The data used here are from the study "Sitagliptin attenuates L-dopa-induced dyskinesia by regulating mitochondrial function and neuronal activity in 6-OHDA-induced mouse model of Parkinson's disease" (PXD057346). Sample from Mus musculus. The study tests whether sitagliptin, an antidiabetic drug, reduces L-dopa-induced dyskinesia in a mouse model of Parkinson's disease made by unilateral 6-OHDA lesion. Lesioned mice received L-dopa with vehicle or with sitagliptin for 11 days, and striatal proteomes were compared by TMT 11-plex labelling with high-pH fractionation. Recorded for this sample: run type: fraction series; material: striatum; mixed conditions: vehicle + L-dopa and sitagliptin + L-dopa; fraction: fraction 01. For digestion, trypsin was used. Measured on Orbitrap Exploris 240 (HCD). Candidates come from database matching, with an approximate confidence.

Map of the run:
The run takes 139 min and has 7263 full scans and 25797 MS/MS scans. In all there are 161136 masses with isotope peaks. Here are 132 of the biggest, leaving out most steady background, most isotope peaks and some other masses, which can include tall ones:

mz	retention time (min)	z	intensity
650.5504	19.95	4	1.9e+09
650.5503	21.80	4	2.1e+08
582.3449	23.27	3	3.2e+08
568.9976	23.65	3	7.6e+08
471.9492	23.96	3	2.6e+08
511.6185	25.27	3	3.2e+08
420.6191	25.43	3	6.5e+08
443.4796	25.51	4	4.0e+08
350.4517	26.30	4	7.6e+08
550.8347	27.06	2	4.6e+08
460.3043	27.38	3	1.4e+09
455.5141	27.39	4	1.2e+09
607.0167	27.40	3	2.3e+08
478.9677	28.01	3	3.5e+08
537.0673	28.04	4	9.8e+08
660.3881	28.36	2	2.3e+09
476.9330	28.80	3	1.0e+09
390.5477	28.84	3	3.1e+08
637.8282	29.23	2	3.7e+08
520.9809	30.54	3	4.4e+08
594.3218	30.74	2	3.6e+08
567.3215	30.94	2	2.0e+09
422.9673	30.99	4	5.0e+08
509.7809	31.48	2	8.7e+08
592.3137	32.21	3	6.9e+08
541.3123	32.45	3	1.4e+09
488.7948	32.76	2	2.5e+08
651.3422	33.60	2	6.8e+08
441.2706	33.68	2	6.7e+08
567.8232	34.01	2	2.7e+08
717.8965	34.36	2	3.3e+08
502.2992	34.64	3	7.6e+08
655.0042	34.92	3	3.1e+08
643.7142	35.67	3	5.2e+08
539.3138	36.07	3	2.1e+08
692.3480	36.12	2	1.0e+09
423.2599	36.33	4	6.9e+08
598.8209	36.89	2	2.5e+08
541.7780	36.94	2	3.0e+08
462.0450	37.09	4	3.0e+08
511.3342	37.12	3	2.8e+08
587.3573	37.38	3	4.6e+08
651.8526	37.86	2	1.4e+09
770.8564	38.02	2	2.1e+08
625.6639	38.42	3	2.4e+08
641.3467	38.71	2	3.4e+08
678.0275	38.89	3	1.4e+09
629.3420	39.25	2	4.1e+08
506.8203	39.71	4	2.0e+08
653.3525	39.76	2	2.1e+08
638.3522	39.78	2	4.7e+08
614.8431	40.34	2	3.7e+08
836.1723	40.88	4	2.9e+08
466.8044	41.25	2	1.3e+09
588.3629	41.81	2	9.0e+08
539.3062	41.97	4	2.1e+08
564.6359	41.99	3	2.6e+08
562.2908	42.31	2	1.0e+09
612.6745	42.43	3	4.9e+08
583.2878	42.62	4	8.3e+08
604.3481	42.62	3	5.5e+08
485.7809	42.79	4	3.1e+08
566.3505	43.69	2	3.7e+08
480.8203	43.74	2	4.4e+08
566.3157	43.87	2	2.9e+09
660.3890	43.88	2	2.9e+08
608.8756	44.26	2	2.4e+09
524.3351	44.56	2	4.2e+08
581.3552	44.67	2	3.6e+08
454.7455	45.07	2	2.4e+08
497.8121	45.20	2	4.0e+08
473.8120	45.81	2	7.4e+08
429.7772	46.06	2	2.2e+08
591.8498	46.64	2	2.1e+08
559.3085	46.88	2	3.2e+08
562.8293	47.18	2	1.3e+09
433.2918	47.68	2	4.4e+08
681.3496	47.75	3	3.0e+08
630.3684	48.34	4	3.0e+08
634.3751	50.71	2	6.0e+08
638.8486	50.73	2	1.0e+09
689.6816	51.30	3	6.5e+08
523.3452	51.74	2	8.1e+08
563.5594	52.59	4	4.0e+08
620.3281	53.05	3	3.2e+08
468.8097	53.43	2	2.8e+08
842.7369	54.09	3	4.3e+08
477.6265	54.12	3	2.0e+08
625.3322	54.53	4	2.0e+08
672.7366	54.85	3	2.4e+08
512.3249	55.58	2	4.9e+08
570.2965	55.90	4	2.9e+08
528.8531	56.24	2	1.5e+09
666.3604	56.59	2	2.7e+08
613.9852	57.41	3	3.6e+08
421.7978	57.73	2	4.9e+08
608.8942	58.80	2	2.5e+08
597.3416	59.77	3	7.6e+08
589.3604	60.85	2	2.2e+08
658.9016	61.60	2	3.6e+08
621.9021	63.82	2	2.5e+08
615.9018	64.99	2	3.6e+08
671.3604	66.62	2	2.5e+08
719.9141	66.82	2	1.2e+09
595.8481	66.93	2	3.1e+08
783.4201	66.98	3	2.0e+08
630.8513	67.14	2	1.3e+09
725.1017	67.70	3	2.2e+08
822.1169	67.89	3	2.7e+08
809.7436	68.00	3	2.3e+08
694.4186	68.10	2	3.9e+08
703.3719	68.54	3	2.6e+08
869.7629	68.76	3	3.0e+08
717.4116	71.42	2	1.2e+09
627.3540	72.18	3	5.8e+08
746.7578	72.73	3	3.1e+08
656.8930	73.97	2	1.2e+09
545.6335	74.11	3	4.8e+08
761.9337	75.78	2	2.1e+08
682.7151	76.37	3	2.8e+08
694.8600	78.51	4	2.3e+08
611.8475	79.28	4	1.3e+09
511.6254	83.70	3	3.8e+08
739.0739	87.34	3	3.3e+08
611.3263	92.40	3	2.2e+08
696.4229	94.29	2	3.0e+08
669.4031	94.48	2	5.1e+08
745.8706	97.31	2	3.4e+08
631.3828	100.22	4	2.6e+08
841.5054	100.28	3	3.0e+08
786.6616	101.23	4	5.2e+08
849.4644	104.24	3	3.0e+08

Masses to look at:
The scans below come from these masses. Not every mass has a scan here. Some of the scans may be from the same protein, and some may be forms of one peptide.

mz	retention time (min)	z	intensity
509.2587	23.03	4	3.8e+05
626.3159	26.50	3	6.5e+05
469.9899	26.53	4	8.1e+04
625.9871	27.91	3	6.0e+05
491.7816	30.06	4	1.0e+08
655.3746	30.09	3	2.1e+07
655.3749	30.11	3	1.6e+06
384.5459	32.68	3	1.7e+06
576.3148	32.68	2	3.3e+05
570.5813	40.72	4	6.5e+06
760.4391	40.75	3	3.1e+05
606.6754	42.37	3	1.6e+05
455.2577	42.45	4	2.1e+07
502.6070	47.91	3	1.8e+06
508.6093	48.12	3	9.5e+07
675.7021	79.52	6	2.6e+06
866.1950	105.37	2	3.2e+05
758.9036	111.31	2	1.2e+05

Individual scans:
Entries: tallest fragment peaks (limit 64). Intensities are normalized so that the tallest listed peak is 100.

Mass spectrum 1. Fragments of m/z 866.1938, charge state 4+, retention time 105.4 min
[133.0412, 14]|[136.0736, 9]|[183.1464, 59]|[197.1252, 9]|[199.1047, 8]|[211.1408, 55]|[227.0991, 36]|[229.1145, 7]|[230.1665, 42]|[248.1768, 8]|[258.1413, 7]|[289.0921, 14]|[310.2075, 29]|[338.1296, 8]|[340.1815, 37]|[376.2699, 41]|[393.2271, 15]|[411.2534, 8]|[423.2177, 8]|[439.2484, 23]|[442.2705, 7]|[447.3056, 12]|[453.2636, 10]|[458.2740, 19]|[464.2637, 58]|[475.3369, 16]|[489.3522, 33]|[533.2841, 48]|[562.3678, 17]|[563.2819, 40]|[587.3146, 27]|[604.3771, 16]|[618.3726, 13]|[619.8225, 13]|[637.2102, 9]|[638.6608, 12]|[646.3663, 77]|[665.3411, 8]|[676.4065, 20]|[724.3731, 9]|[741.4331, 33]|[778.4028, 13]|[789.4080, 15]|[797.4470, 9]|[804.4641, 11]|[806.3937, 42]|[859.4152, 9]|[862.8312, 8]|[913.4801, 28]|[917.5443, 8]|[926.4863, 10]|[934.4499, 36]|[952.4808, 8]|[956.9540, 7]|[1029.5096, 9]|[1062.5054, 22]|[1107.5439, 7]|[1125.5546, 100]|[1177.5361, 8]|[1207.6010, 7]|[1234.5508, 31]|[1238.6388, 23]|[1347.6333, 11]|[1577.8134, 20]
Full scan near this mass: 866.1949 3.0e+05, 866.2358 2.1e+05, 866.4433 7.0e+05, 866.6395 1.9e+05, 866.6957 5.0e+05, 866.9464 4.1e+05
Ion assignments:
y1	376.2699
y2	489.3522
y3	604.3771
y4	741.4331
y6	913.4801
y8	1125.5546
y8++	563.2819
y9	1238.6388
y9++	619.8225
y12	1577.8134
y12++	789.4080
b1	393.2271
b2	464.2637
b8	1177.5361
b9	1234.5508
b10	1347.6333
y8-H2O	1107.5439
b3-H2O	533.2841
b4-H2O	646.3663
b5-H2O	806.3937
b6-H2O	934.4499
b7-H2O	1062.5054
int PI-CO	183.1464
int VP	197.1252
int EP-CO	199.1047
int PI	211.1408
int EP	227.0991
int VE	229.1145
int C[Carbamidomethyl]Q	289.0921
int IVP	310.2075
int PEI	340.1815
int PIVE	439.2484
int PEIL	453.2636
int PDGDHD	637.2102
int PIVEPE	665.3411
C(cam) immonium	133.0412
Y immonium	136.0736
tag ion	230.1665
Peptide: [TMT6plex]-YASIC[Carbamidomethyl]QQN[Ammonia-loss]GIVPIVEPEILPDGDHDLK[TMT6plex] - 0.45; or [TMT6plex]-YASIC[Carbamidomethyl]QQ[Ammonia-loss]NGIVPIVEPEILPDGDHDLK[TMT6plex] - 0.15; or [TMT6plex]-YASIC[Carbamidomethyl]Q[Ammonia-loss]QNGIVPIVEPEILPDGDHDLK[TMT6plex] - 0.15
The site of the modification is ambiguous.
Source protein: Fructose-bisphosphate aldolase A (Aldoa, P05064) (or a close relative), if the peptide is right

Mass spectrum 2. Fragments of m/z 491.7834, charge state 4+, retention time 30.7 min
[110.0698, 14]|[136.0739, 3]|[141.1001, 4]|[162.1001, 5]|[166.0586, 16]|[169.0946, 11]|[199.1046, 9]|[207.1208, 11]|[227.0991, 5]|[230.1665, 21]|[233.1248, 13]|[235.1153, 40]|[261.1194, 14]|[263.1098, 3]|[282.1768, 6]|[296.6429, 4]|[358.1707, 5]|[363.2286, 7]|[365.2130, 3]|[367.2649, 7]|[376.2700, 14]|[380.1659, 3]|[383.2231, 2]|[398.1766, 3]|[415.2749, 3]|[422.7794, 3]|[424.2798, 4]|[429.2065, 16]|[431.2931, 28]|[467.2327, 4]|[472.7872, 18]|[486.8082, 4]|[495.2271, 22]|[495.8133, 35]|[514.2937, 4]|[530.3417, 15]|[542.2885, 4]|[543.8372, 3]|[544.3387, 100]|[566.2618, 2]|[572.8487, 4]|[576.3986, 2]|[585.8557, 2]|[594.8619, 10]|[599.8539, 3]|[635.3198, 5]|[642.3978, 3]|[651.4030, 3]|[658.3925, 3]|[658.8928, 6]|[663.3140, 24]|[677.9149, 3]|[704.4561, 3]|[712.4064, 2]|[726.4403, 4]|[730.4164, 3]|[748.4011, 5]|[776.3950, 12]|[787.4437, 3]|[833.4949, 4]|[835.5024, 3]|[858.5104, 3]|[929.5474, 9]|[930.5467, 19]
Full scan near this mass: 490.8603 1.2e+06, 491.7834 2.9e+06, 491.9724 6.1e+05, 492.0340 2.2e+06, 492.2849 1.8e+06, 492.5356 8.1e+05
Ion assignments:
y1	376.2700
y2++	367.2649
y3++	431.2931
y4++	495.8133
y5++	544.3387
y5+++	363.2286
y6++	594.8619
y7++	651.4030
b2	235.1153
b4	495.2271
b5++	296.6429
b6	663.3140
b7	776.3950
y3-NH3++	422.7794
y4-H2O++	486.8082
y6-H2O++	585.8557
y7-H2O++	642.3978
y8-H2O++	677.9149
y9-H2O++	726.4403
a2	207.1208
a4	467.2327
a6	635.3198
a7	748.4011
int PA-CO	141.1001
int PA	169.0946
int TP	199.1046
int PE	227.0991
int PY-CO	233.1248
int PY	261.1194
int PAL	282.1768
int PYP	358.1707
int PALT	383.2231
int HPY	398.1766
int PYPA	429.2065
int PYPAL	542.2885
int PEQK[TMT6plex]	712.4064
H immonium	110.0698
Y immonium	136.0739
tag ion	230.1665
Peptide: PHPYPALTPEQK[TMT6plex]K[TMT6plex] - 0.98
Source protein: Fructose-bisphosphate aldolase A (Aldoa, P05064)

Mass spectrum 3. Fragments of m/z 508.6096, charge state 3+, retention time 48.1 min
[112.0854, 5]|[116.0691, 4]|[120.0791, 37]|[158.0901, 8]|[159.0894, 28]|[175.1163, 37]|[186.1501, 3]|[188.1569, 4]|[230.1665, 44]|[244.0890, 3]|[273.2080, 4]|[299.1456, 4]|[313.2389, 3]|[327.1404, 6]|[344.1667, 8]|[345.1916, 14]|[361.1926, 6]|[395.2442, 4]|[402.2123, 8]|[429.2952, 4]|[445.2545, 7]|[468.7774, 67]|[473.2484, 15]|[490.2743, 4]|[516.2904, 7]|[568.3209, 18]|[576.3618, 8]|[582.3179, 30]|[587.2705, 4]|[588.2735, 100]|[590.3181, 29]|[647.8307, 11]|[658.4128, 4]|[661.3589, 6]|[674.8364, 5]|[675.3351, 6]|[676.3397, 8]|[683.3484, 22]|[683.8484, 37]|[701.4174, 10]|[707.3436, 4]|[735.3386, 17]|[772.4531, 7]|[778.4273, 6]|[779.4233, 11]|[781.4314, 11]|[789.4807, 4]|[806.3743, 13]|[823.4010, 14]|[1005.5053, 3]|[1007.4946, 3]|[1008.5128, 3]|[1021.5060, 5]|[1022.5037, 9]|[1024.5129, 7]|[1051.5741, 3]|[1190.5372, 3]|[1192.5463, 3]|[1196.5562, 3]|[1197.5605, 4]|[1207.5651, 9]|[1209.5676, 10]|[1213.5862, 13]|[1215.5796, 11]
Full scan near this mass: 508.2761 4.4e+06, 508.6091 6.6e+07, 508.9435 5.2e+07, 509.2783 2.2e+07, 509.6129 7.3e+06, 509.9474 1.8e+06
Ion assignments:
y1	175.1163
y2	361.1926
y4	789.4807
y4++	395.2442
y5++	468.7774
y6	1051.5741
y8++	590.3181
b1	345.1916
b2	402.2123
b3	473.2484
b4	588.2735
b5	735.3386
b6	806.3743
b7++	582.3179
y1-NH3	158.0901
y2-NH3	344.1667
y3-NH3	701.4174
y4-NH3	772.4531
a3	445.2545
a5	707.3436
int GAD	244.0890
int AK[TMT6plex]	429.2952
int FAK[TMT6plex]	576.3618
R-NH3 immonium	112.0854
F immonium	120.0791
W immonium	159.0894
tag ion	230.1665
Peptide: [TMT6plex]-DGADFAK[TMT6plex]WR - 0.99
Source protein: Fructose-bisphosphate aldolase A (Aldoa, P05064) (or a close relative)

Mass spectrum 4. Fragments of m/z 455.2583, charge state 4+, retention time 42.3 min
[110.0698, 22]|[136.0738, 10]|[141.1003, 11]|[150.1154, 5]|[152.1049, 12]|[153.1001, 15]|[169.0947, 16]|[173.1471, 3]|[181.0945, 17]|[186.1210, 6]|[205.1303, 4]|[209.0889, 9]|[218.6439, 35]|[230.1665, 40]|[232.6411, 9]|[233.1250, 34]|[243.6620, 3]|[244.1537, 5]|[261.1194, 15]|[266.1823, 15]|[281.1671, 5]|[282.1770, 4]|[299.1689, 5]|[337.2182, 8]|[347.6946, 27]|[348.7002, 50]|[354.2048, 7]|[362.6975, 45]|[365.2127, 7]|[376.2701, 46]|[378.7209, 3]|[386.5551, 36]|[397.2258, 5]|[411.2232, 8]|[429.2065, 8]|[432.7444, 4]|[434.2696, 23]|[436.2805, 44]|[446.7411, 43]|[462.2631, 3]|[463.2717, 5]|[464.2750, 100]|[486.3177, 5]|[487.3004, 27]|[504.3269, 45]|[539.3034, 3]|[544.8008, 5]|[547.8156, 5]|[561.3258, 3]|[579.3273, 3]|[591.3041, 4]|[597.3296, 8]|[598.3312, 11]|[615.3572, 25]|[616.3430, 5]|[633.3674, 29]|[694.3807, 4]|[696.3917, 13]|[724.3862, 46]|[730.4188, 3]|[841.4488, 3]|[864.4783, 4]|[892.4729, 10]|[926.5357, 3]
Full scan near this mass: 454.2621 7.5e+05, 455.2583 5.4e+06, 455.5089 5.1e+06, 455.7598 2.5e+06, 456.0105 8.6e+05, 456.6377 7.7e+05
Ion assignments:
y1	376.2701
y2	504.3269
y3	633.3674
y4	730.4188
y6	926.5357
y8++	547.8156
b2	464.2750
b2++	232.6411
b3	561.3258
b3++	281.1671
b4	724.3862
b4++	362.6975
b5++	411.2232
b6	892.4729
b6++	446.7411
b8++	544.8008
y2-H2O	486.3177
y2-NH3	487.3004
y2-NH3++	244.1537
y3-H2O	615.3572
y3-NH3	616.3430
y8-NH3++	539.3034
a2	436.2805
a4	696.3917
a6	864.4783
int PA-CO	141.1003
int T[Dehydrated]P-CO	153.1001
int PA	169.0947
int T[Dehydrated]P	181.0945
int PY-CO	233.1250
int PY	261.1194
int PAL	282.1770
int PALT[Dehydrated]	365.2127
int PYPA	429.2065
int PALT[Dehydrated]P	462.2631
int PALT[Dehydrated]PE	591.3041
H immonium	110.0698
Y immonium	136.0738
tag ion	230.1665
Peptide: [TMT6plex]-PHPYPALT[Dehydrated]PEQK[TMT6plex] - 0.90
Source protein: Fructose-bisphosphate aldolase A (Aldoa, P05064)

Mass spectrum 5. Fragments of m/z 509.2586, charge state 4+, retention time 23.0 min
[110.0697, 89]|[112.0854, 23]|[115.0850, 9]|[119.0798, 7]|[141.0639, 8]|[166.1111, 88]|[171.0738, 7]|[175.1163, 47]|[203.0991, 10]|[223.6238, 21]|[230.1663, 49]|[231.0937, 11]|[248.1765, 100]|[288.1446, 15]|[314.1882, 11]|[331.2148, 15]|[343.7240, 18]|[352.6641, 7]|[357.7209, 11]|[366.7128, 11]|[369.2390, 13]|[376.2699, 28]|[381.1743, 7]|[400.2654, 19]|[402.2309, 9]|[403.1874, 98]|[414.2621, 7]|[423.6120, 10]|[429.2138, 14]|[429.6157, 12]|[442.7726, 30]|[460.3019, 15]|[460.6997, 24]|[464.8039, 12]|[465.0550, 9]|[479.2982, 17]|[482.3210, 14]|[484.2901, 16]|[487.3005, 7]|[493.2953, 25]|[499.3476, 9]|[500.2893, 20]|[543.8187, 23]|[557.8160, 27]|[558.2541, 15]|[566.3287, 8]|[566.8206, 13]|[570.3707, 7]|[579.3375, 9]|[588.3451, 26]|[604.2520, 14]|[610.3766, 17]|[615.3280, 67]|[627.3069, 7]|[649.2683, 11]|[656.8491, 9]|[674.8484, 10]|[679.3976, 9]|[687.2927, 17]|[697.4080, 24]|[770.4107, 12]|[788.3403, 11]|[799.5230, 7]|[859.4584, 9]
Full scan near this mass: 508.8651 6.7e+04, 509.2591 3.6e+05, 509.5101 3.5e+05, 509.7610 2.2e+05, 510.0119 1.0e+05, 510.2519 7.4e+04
Ion assignments:
y1	175.1163
y2	331.2148
y2++	166.1111
y3++	223.6238
y4++	288.1446
y5++	352.6641
y6++	403.1874
y7++	460.6997
y10++	604.2520
b2	499.3476
b4++	357.7209
b5++	414.2621
b6++	442.7726
b7++	493.2953
b8++	557.8160
b9++	615.3280
y2-NH3	314.1882
y3-NH3	429.2138
y4-NH3	558.2541
y5-NH3	687.2927
y6-NH3	788.3403
b2-NH3	482.3210
b3-NH3	610.3766
b4-NH3	697.4080
b7-H2O++	484.2901
b10-H2O++	656.8491
int TE-CO	203.0991
int TE	231.0937
R-NH3 immonium	112.0854
tag ion	230.1663
Peptide: [TMT6plex]-RLQSIGTEN[Deamidated]TEEN[Deamidated]RR - 0.99
Source protein: Fructose-bisphosphate aldolase A (Aldoa, P05064)

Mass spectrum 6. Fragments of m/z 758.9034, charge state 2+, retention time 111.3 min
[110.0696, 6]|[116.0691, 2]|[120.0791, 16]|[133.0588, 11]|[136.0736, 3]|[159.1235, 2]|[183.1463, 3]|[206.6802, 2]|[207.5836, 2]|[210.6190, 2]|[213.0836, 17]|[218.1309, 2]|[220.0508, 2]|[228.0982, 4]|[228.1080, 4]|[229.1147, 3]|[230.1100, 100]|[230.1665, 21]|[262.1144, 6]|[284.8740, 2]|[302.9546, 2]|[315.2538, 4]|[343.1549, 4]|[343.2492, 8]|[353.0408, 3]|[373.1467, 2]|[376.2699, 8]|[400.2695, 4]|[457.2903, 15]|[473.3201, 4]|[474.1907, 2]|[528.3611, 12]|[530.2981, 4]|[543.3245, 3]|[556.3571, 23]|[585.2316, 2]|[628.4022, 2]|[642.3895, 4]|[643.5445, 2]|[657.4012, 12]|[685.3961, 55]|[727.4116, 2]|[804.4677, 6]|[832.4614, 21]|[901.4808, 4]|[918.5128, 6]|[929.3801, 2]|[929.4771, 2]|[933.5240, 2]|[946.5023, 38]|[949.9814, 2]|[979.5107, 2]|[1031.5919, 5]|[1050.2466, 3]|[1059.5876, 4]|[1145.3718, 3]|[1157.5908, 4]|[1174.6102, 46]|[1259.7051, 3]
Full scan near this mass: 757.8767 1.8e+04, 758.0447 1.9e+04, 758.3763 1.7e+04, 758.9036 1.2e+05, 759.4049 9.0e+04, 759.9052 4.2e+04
Ion assignments:
y1	133.0588
y2	230.1100
b1	343.2492
b2	400.2695
b3	457.2903
b4	556.3571
b5	685.3961
b6	832.4614
b7	946.5023
b8	1059.5876
b9	1174.6102
y2-NH3	213.0836
b7-NH3	929.4771
b9-NH3	1157.5908
a1	315.2538
a4	528.3611
a5	657.4012
a6	804.4677
a7	918.5128
a8	1031.5919
int VE	229.1147
int FN	262.1144
int NID	343.1549
F immonium	120.0791
tag ion	230.1665
Peptide: [TMT6plex]-LGGVEFNIDLPN - 0.99
Source protein: Copper transport protein ATOX1 (Atox1, O08997)

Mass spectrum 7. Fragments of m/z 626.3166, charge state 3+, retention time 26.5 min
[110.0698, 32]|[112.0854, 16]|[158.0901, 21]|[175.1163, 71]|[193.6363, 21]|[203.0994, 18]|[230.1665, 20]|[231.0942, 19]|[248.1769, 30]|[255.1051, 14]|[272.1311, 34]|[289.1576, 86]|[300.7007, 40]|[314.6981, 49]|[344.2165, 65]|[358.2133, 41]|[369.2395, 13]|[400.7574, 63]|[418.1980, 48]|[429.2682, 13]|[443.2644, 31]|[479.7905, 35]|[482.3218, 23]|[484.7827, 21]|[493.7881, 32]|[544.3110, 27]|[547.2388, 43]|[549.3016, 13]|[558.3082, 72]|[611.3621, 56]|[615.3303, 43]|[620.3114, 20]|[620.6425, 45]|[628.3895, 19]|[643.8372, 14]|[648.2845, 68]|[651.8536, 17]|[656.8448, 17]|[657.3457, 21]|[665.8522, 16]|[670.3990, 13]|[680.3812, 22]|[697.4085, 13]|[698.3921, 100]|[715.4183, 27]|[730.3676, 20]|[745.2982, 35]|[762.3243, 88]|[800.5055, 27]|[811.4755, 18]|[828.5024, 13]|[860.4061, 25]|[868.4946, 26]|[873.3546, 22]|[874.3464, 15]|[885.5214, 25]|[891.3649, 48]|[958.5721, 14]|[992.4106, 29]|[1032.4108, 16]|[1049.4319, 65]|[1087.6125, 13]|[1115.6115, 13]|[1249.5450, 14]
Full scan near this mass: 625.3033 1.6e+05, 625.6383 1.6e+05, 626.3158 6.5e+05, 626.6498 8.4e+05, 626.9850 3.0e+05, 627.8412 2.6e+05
Ion assignments:
y1	175.1163
y2	289.1576
y3	418.1980
y4	547.2388
y5	648.2845
y6	762.3243
y7	891.3649
y8	992.4106
y9	1049.4319
y11	1249.5450
b1++	193.6363
b3	628.3895
b3++	314.6981
b4	715.4183
b4++	358.2133
b5	828.5024
b6	885.5214
b6++	443.2644
b7++	493.7881
b8	1115.6115
b8++	558.3082
b9++	615.3303
b10++	665.8522
b11++	730.3676
y1-NH3	158.0901
y2-NH3	272.1311
y6-NH3	745.2982
y7-H2O	873.3546
y7-NH3	874.3464
y9-NH3	1032.4108
b2-NH3	482.3218
b3-NH3	611.3621
b4-H2O	697.4085
b4-NH3	698.3921
b5-NH3	811.4755
b6-NH3	868.4946
b7-H2O++	484.7827
b8-H2O++	549.3016
b10-H2O++	656.8448
a5	800.5055
a8	1087.6125
prec-H2O+++	620.3114
prec-NH3+++	620.6425
int TE-CO	203.0994
int TE	231.0942
R-NH3 immonium	112.0854
tag ion	230.1665
b10-H2O++ iso1	657.3457
Peptide: [TMT6plex]-RLQ[Deamidated]SIGTENTEENR - 0.98
Source protein: Fructose-bisphosphate aldolase A (Aldoa, P05064)

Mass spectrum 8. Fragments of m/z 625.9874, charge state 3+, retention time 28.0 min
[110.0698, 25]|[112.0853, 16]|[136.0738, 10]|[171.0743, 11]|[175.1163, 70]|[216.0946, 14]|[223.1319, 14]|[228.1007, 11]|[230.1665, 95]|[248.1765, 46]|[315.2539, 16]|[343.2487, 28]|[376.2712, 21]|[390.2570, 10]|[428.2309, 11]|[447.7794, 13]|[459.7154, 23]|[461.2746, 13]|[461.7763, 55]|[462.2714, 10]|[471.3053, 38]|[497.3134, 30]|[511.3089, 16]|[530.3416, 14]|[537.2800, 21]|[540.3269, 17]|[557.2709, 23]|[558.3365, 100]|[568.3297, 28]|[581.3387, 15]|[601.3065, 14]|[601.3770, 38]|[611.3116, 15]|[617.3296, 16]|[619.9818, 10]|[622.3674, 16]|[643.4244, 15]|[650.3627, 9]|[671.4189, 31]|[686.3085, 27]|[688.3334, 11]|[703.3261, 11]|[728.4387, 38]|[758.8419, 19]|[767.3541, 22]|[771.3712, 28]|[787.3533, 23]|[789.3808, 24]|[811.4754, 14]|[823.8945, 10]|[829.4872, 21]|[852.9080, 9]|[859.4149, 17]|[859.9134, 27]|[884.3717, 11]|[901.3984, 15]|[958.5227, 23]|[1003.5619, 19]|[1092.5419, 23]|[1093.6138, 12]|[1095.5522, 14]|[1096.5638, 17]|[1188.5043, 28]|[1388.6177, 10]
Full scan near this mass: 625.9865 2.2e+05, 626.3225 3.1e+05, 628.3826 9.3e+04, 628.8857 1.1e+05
Ion assignments:
y1	175.1163
y3++	223.1319
y7++	459.7154
y12++	703.3261
y13++	767.3541
b1	343.2487
b2	471.3053
b3	558.3365
b4	671.4189
b5	728.4387
b6	829.4872
b7	958.5227
y3-NH3	428.2309
y4-NH3	557.2709
y5-NH3	686.3085
y6-NH3	787.3533
y7-NH3	901.3984
y10-NH3	1188.5043
y12-NH3	1388.6177
y13-NH3++	758.8419
b3-H2O	540.3269
b6-H2O	811.4754
a1	315.2539
a3	530.3416
a4	643.4244
prec-H2O+++	619.9818
int QS	216.0946
R-NH3 immonium	112.0853
tag ion	230.1665
Peptide: [TMT6plex]-LQSIGTENTEENRR - 0.99
Source protein: Fructose-bisphosphate aldolase A (Aldoa, P05064)

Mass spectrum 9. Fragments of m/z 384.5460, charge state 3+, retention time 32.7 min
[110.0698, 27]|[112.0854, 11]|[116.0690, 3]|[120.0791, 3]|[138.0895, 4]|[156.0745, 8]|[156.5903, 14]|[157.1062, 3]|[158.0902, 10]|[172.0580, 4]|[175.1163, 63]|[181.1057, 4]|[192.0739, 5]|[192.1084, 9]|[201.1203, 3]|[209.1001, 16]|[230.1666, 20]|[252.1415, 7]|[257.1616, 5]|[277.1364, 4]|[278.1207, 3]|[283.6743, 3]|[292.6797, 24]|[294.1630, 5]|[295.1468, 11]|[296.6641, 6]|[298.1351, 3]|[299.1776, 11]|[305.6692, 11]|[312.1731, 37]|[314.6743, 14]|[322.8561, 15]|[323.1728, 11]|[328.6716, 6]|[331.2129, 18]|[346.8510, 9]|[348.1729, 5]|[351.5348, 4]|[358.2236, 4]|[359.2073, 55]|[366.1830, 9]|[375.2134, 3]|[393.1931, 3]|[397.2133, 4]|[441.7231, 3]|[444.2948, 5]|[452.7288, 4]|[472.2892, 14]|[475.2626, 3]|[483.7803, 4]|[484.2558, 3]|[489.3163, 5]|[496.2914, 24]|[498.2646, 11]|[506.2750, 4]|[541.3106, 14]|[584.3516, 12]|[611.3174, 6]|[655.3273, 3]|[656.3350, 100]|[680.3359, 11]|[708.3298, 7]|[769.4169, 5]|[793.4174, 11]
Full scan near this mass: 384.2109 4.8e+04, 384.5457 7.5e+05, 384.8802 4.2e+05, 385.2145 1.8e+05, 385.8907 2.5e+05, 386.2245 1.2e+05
Ion assignments:
y1	175.1163
y2	312.1731
y2++	156.5903
y3++	192.1084
y4	496.2914
y5	611.3174
y6	680.3359
y7	793.4174
y7++	397.2133
b1	359.2073
b2	472.2892
b3	541.3106
b4	656.3350
b5	769.4169
y1-H2O	157.1062
y1-NH3	158.0902
y2-H2O	294.1630
y2-NH3	295.1468
y3-NH3	366.1830
a1	331.2129
a2	444.2948
int AH-CO	181.1057
int AH	209.1001
int LS[Dehydrated]D	298.1351
H immonium	110.0698
R-NH3 immonium	112.0854
tag ion	230.1666
Peptide: [TMT6plex]-ELS[Dehydrated]DIAHR - 0.85
Source protein: Fructose-bisphosphate aldolase A (Aldoa, P05064)

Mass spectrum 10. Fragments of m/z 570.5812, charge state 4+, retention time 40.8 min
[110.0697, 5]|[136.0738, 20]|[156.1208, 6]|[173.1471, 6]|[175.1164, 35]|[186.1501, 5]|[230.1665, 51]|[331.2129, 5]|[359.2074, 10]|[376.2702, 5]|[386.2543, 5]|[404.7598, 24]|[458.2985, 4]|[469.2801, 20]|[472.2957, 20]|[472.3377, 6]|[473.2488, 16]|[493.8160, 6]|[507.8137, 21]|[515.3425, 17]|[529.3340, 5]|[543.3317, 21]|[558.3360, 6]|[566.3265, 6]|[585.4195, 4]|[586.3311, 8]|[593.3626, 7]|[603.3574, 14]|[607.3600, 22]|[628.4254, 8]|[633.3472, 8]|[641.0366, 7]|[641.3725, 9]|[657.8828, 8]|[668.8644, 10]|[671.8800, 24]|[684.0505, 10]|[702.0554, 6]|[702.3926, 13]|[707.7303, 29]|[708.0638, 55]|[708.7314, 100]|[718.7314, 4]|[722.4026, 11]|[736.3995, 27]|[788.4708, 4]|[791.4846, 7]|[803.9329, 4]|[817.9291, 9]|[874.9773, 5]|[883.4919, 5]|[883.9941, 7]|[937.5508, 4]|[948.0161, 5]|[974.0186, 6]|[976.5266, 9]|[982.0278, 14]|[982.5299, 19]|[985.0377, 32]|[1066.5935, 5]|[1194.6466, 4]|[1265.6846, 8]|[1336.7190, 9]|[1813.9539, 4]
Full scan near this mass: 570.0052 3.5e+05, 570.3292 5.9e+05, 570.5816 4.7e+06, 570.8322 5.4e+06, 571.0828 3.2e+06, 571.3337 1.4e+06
Ion assignments:
y1	175.1164
y4++	404.7598
y5	937.5508
y5++	469.2801
y6	1066.5935
y7	1194.6466
y8	1265.6846
y8++	633.3472
y9	1336.7190
y9++	668.8644
y12+++	641.0366
b1	359.2074
b2	473.2488
b3	586.3311
b4++	472.2957
b5++	507.8137
b6++	543.3317
b7++	607.3600
b8++	671.8800
b9++	736.3995
b10++	817.9291
y2-NH3	515.3425
y3-NH3	628.4254
y4-NH3	791.4846
a1	331.2129
a3	558.3360
prec-NH3++++	566.3265
Y immonium	136.0738
tag ion	230.1665
y12+++ iso1	641.3725
Peptide: [TMT6plex]-ENLK[TMT6plex]AAQEEYIK[TMT6plex]R - 0.99
Source protein: Fructose-bisphosphate aldolase A (Aldoa, P05064)

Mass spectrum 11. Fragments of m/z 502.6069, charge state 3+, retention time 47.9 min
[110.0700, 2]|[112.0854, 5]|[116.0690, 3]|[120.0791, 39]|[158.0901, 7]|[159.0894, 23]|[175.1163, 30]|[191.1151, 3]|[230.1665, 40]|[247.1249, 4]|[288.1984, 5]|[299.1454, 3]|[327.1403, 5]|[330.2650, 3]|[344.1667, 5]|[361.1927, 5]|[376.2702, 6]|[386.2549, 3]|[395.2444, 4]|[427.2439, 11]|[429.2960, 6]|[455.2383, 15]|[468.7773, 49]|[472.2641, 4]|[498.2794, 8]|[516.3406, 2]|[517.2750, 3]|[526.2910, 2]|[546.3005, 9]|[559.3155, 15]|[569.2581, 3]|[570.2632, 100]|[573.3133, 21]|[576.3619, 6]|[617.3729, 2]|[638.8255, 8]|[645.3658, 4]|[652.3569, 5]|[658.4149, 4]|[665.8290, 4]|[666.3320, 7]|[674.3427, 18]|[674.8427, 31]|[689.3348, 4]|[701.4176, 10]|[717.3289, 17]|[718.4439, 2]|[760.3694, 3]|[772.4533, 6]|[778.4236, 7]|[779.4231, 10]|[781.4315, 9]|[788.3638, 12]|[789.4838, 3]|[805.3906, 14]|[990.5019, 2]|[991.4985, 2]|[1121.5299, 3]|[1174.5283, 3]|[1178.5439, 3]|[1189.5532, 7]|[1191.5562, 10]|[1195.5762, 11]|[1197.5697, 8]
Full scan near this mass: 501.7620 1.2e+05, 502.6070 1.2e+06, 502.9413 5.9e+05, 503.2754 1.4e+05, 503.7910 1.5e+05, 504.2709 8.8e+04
Against scan 3, the neutral mass is about 18.01 Da lighter. Recurring here: scan 3's y1, y2, y4, y4++ and y5++. Shifted by that mass, divided by the ion's charge: scan 3's b3 to 455.2383, b4 to 570.2632, b5 to 717.3289, b6 to 788.3638, b7++ to 573.3133.
Ion assignments:
y1	175.1163
y2	361.1927
y3	718.4439
y4	789.4838
y4++	395.2444
y5++	468.7773
y6++	526.2910
b3	455.2383
b4	570.2632
b5	717.3289
b6	788.3638
b7++	573.3133
y1-NH3	158.0901
y2-NH3	344.1667
y3-NH3	701.4176
y4-NH3	772.4533
a3	427.2439
a5	689.3348
a6	760.3694
int AK[TMT6plex]	429.2960
int FAK[TMT6plex]	576.3619
R-NH3 immonium	112.0854
F immonium	120.0791
W immonium	159.0894
tag ion	230.1665
Peptide: [TMT6plex]-D[Dehydrated]GADFAK[TMT6plex]WR - 0.85
Source protein: Fructose-bisphosphate aldolase A (Aldoa, P05064) (or a close relative)

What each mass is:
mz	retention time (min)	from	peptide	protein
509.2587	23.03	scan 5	[TMT6plex]-RLQSIGTEN[Deamidated]TEEN[Deamidated]RR	Aldoa
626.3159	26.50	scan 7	[TMT6plex]-RLQ[Deamidated]SIGTENTEENR	Aldoa
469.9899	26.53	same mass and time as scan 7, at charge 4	[TMT6plex]-RLQ[Deamidated]SIGTENTEENR	Aldoa
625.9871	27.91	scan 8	[TMT6plex]-LQSIGTENTEENRR	Aldoa
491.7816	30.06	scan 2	PHPYPALTPEQK[TMT6plex]K[TMT6plex]	Aldoa
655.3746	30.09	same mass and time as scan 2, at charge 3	PHPYPALTPEQK[TMT6plex]K[TMT6plex]	Aldoa
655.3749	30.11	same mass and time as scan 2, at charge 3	PHPYPALTPEQK[TMT6plex]K[TMT6plex]	Aldoa
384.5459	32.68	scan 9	[TMT6plex]-ELS[Dehydrated]DIAHR	Aldoa
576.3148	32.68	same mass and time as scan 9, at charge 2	[TMT6plex]-ELS[Dehydrated]DIAHR	Aldoa
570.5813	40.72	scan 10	[TMT6plex]-ENLK[TMT6plex]AAQEEYIK[TMT6plex]R	Aldoa
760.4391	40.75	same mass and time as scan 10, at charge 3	[TMT6plex]-ENLK[TMT6plex]AAQEEYIK[TMT6plex]R	Aldoa
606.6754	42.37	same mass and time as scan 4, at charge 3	[TMT6plex]-PHPYPALT[Dehydrated]PEQK[TMT6plex]	Aldoa
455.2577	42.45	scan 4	[TMT6plex]-PHPYPALT[Dehydrated]PEQK[TMT6plex]	Aldoa
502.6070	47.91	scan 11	[TMT6plex]-D[Dehydrated]GADFAK[TMT6plex]WR	Aldoa (or a close relative)
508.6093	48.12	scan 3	[TMT6plex]-DGADFAK[TMT6plex]WR	Aldoa (or a close relative)
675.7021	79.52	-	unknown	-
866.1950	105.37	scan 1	[TMT6plex]-YASIC[Carbamidomethyl]QQN[Ammonia-loss]GIVPIVEPEILPDGDHDLK[TMT6plex] (only a guess)	Aldoa (or a close relative), if the peptide is right
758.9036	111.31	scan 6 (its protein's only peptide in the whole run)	[TMT6plex]-LGGVEFNIDLPN	Atox1 (rests on one peptide)

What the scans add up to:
- Scans 2, 3, 4, 5, 7, 8, 9, 10 and 11: 8 peptides of Fructose-bisphosphate aldolase A (Aldoa, P05064). These scans cover residues 2-22, 43-57, 141-149 and 319-331 of its 364 residues. 1 of the peptides could also come from a close relative. Scan 1 may belong here too.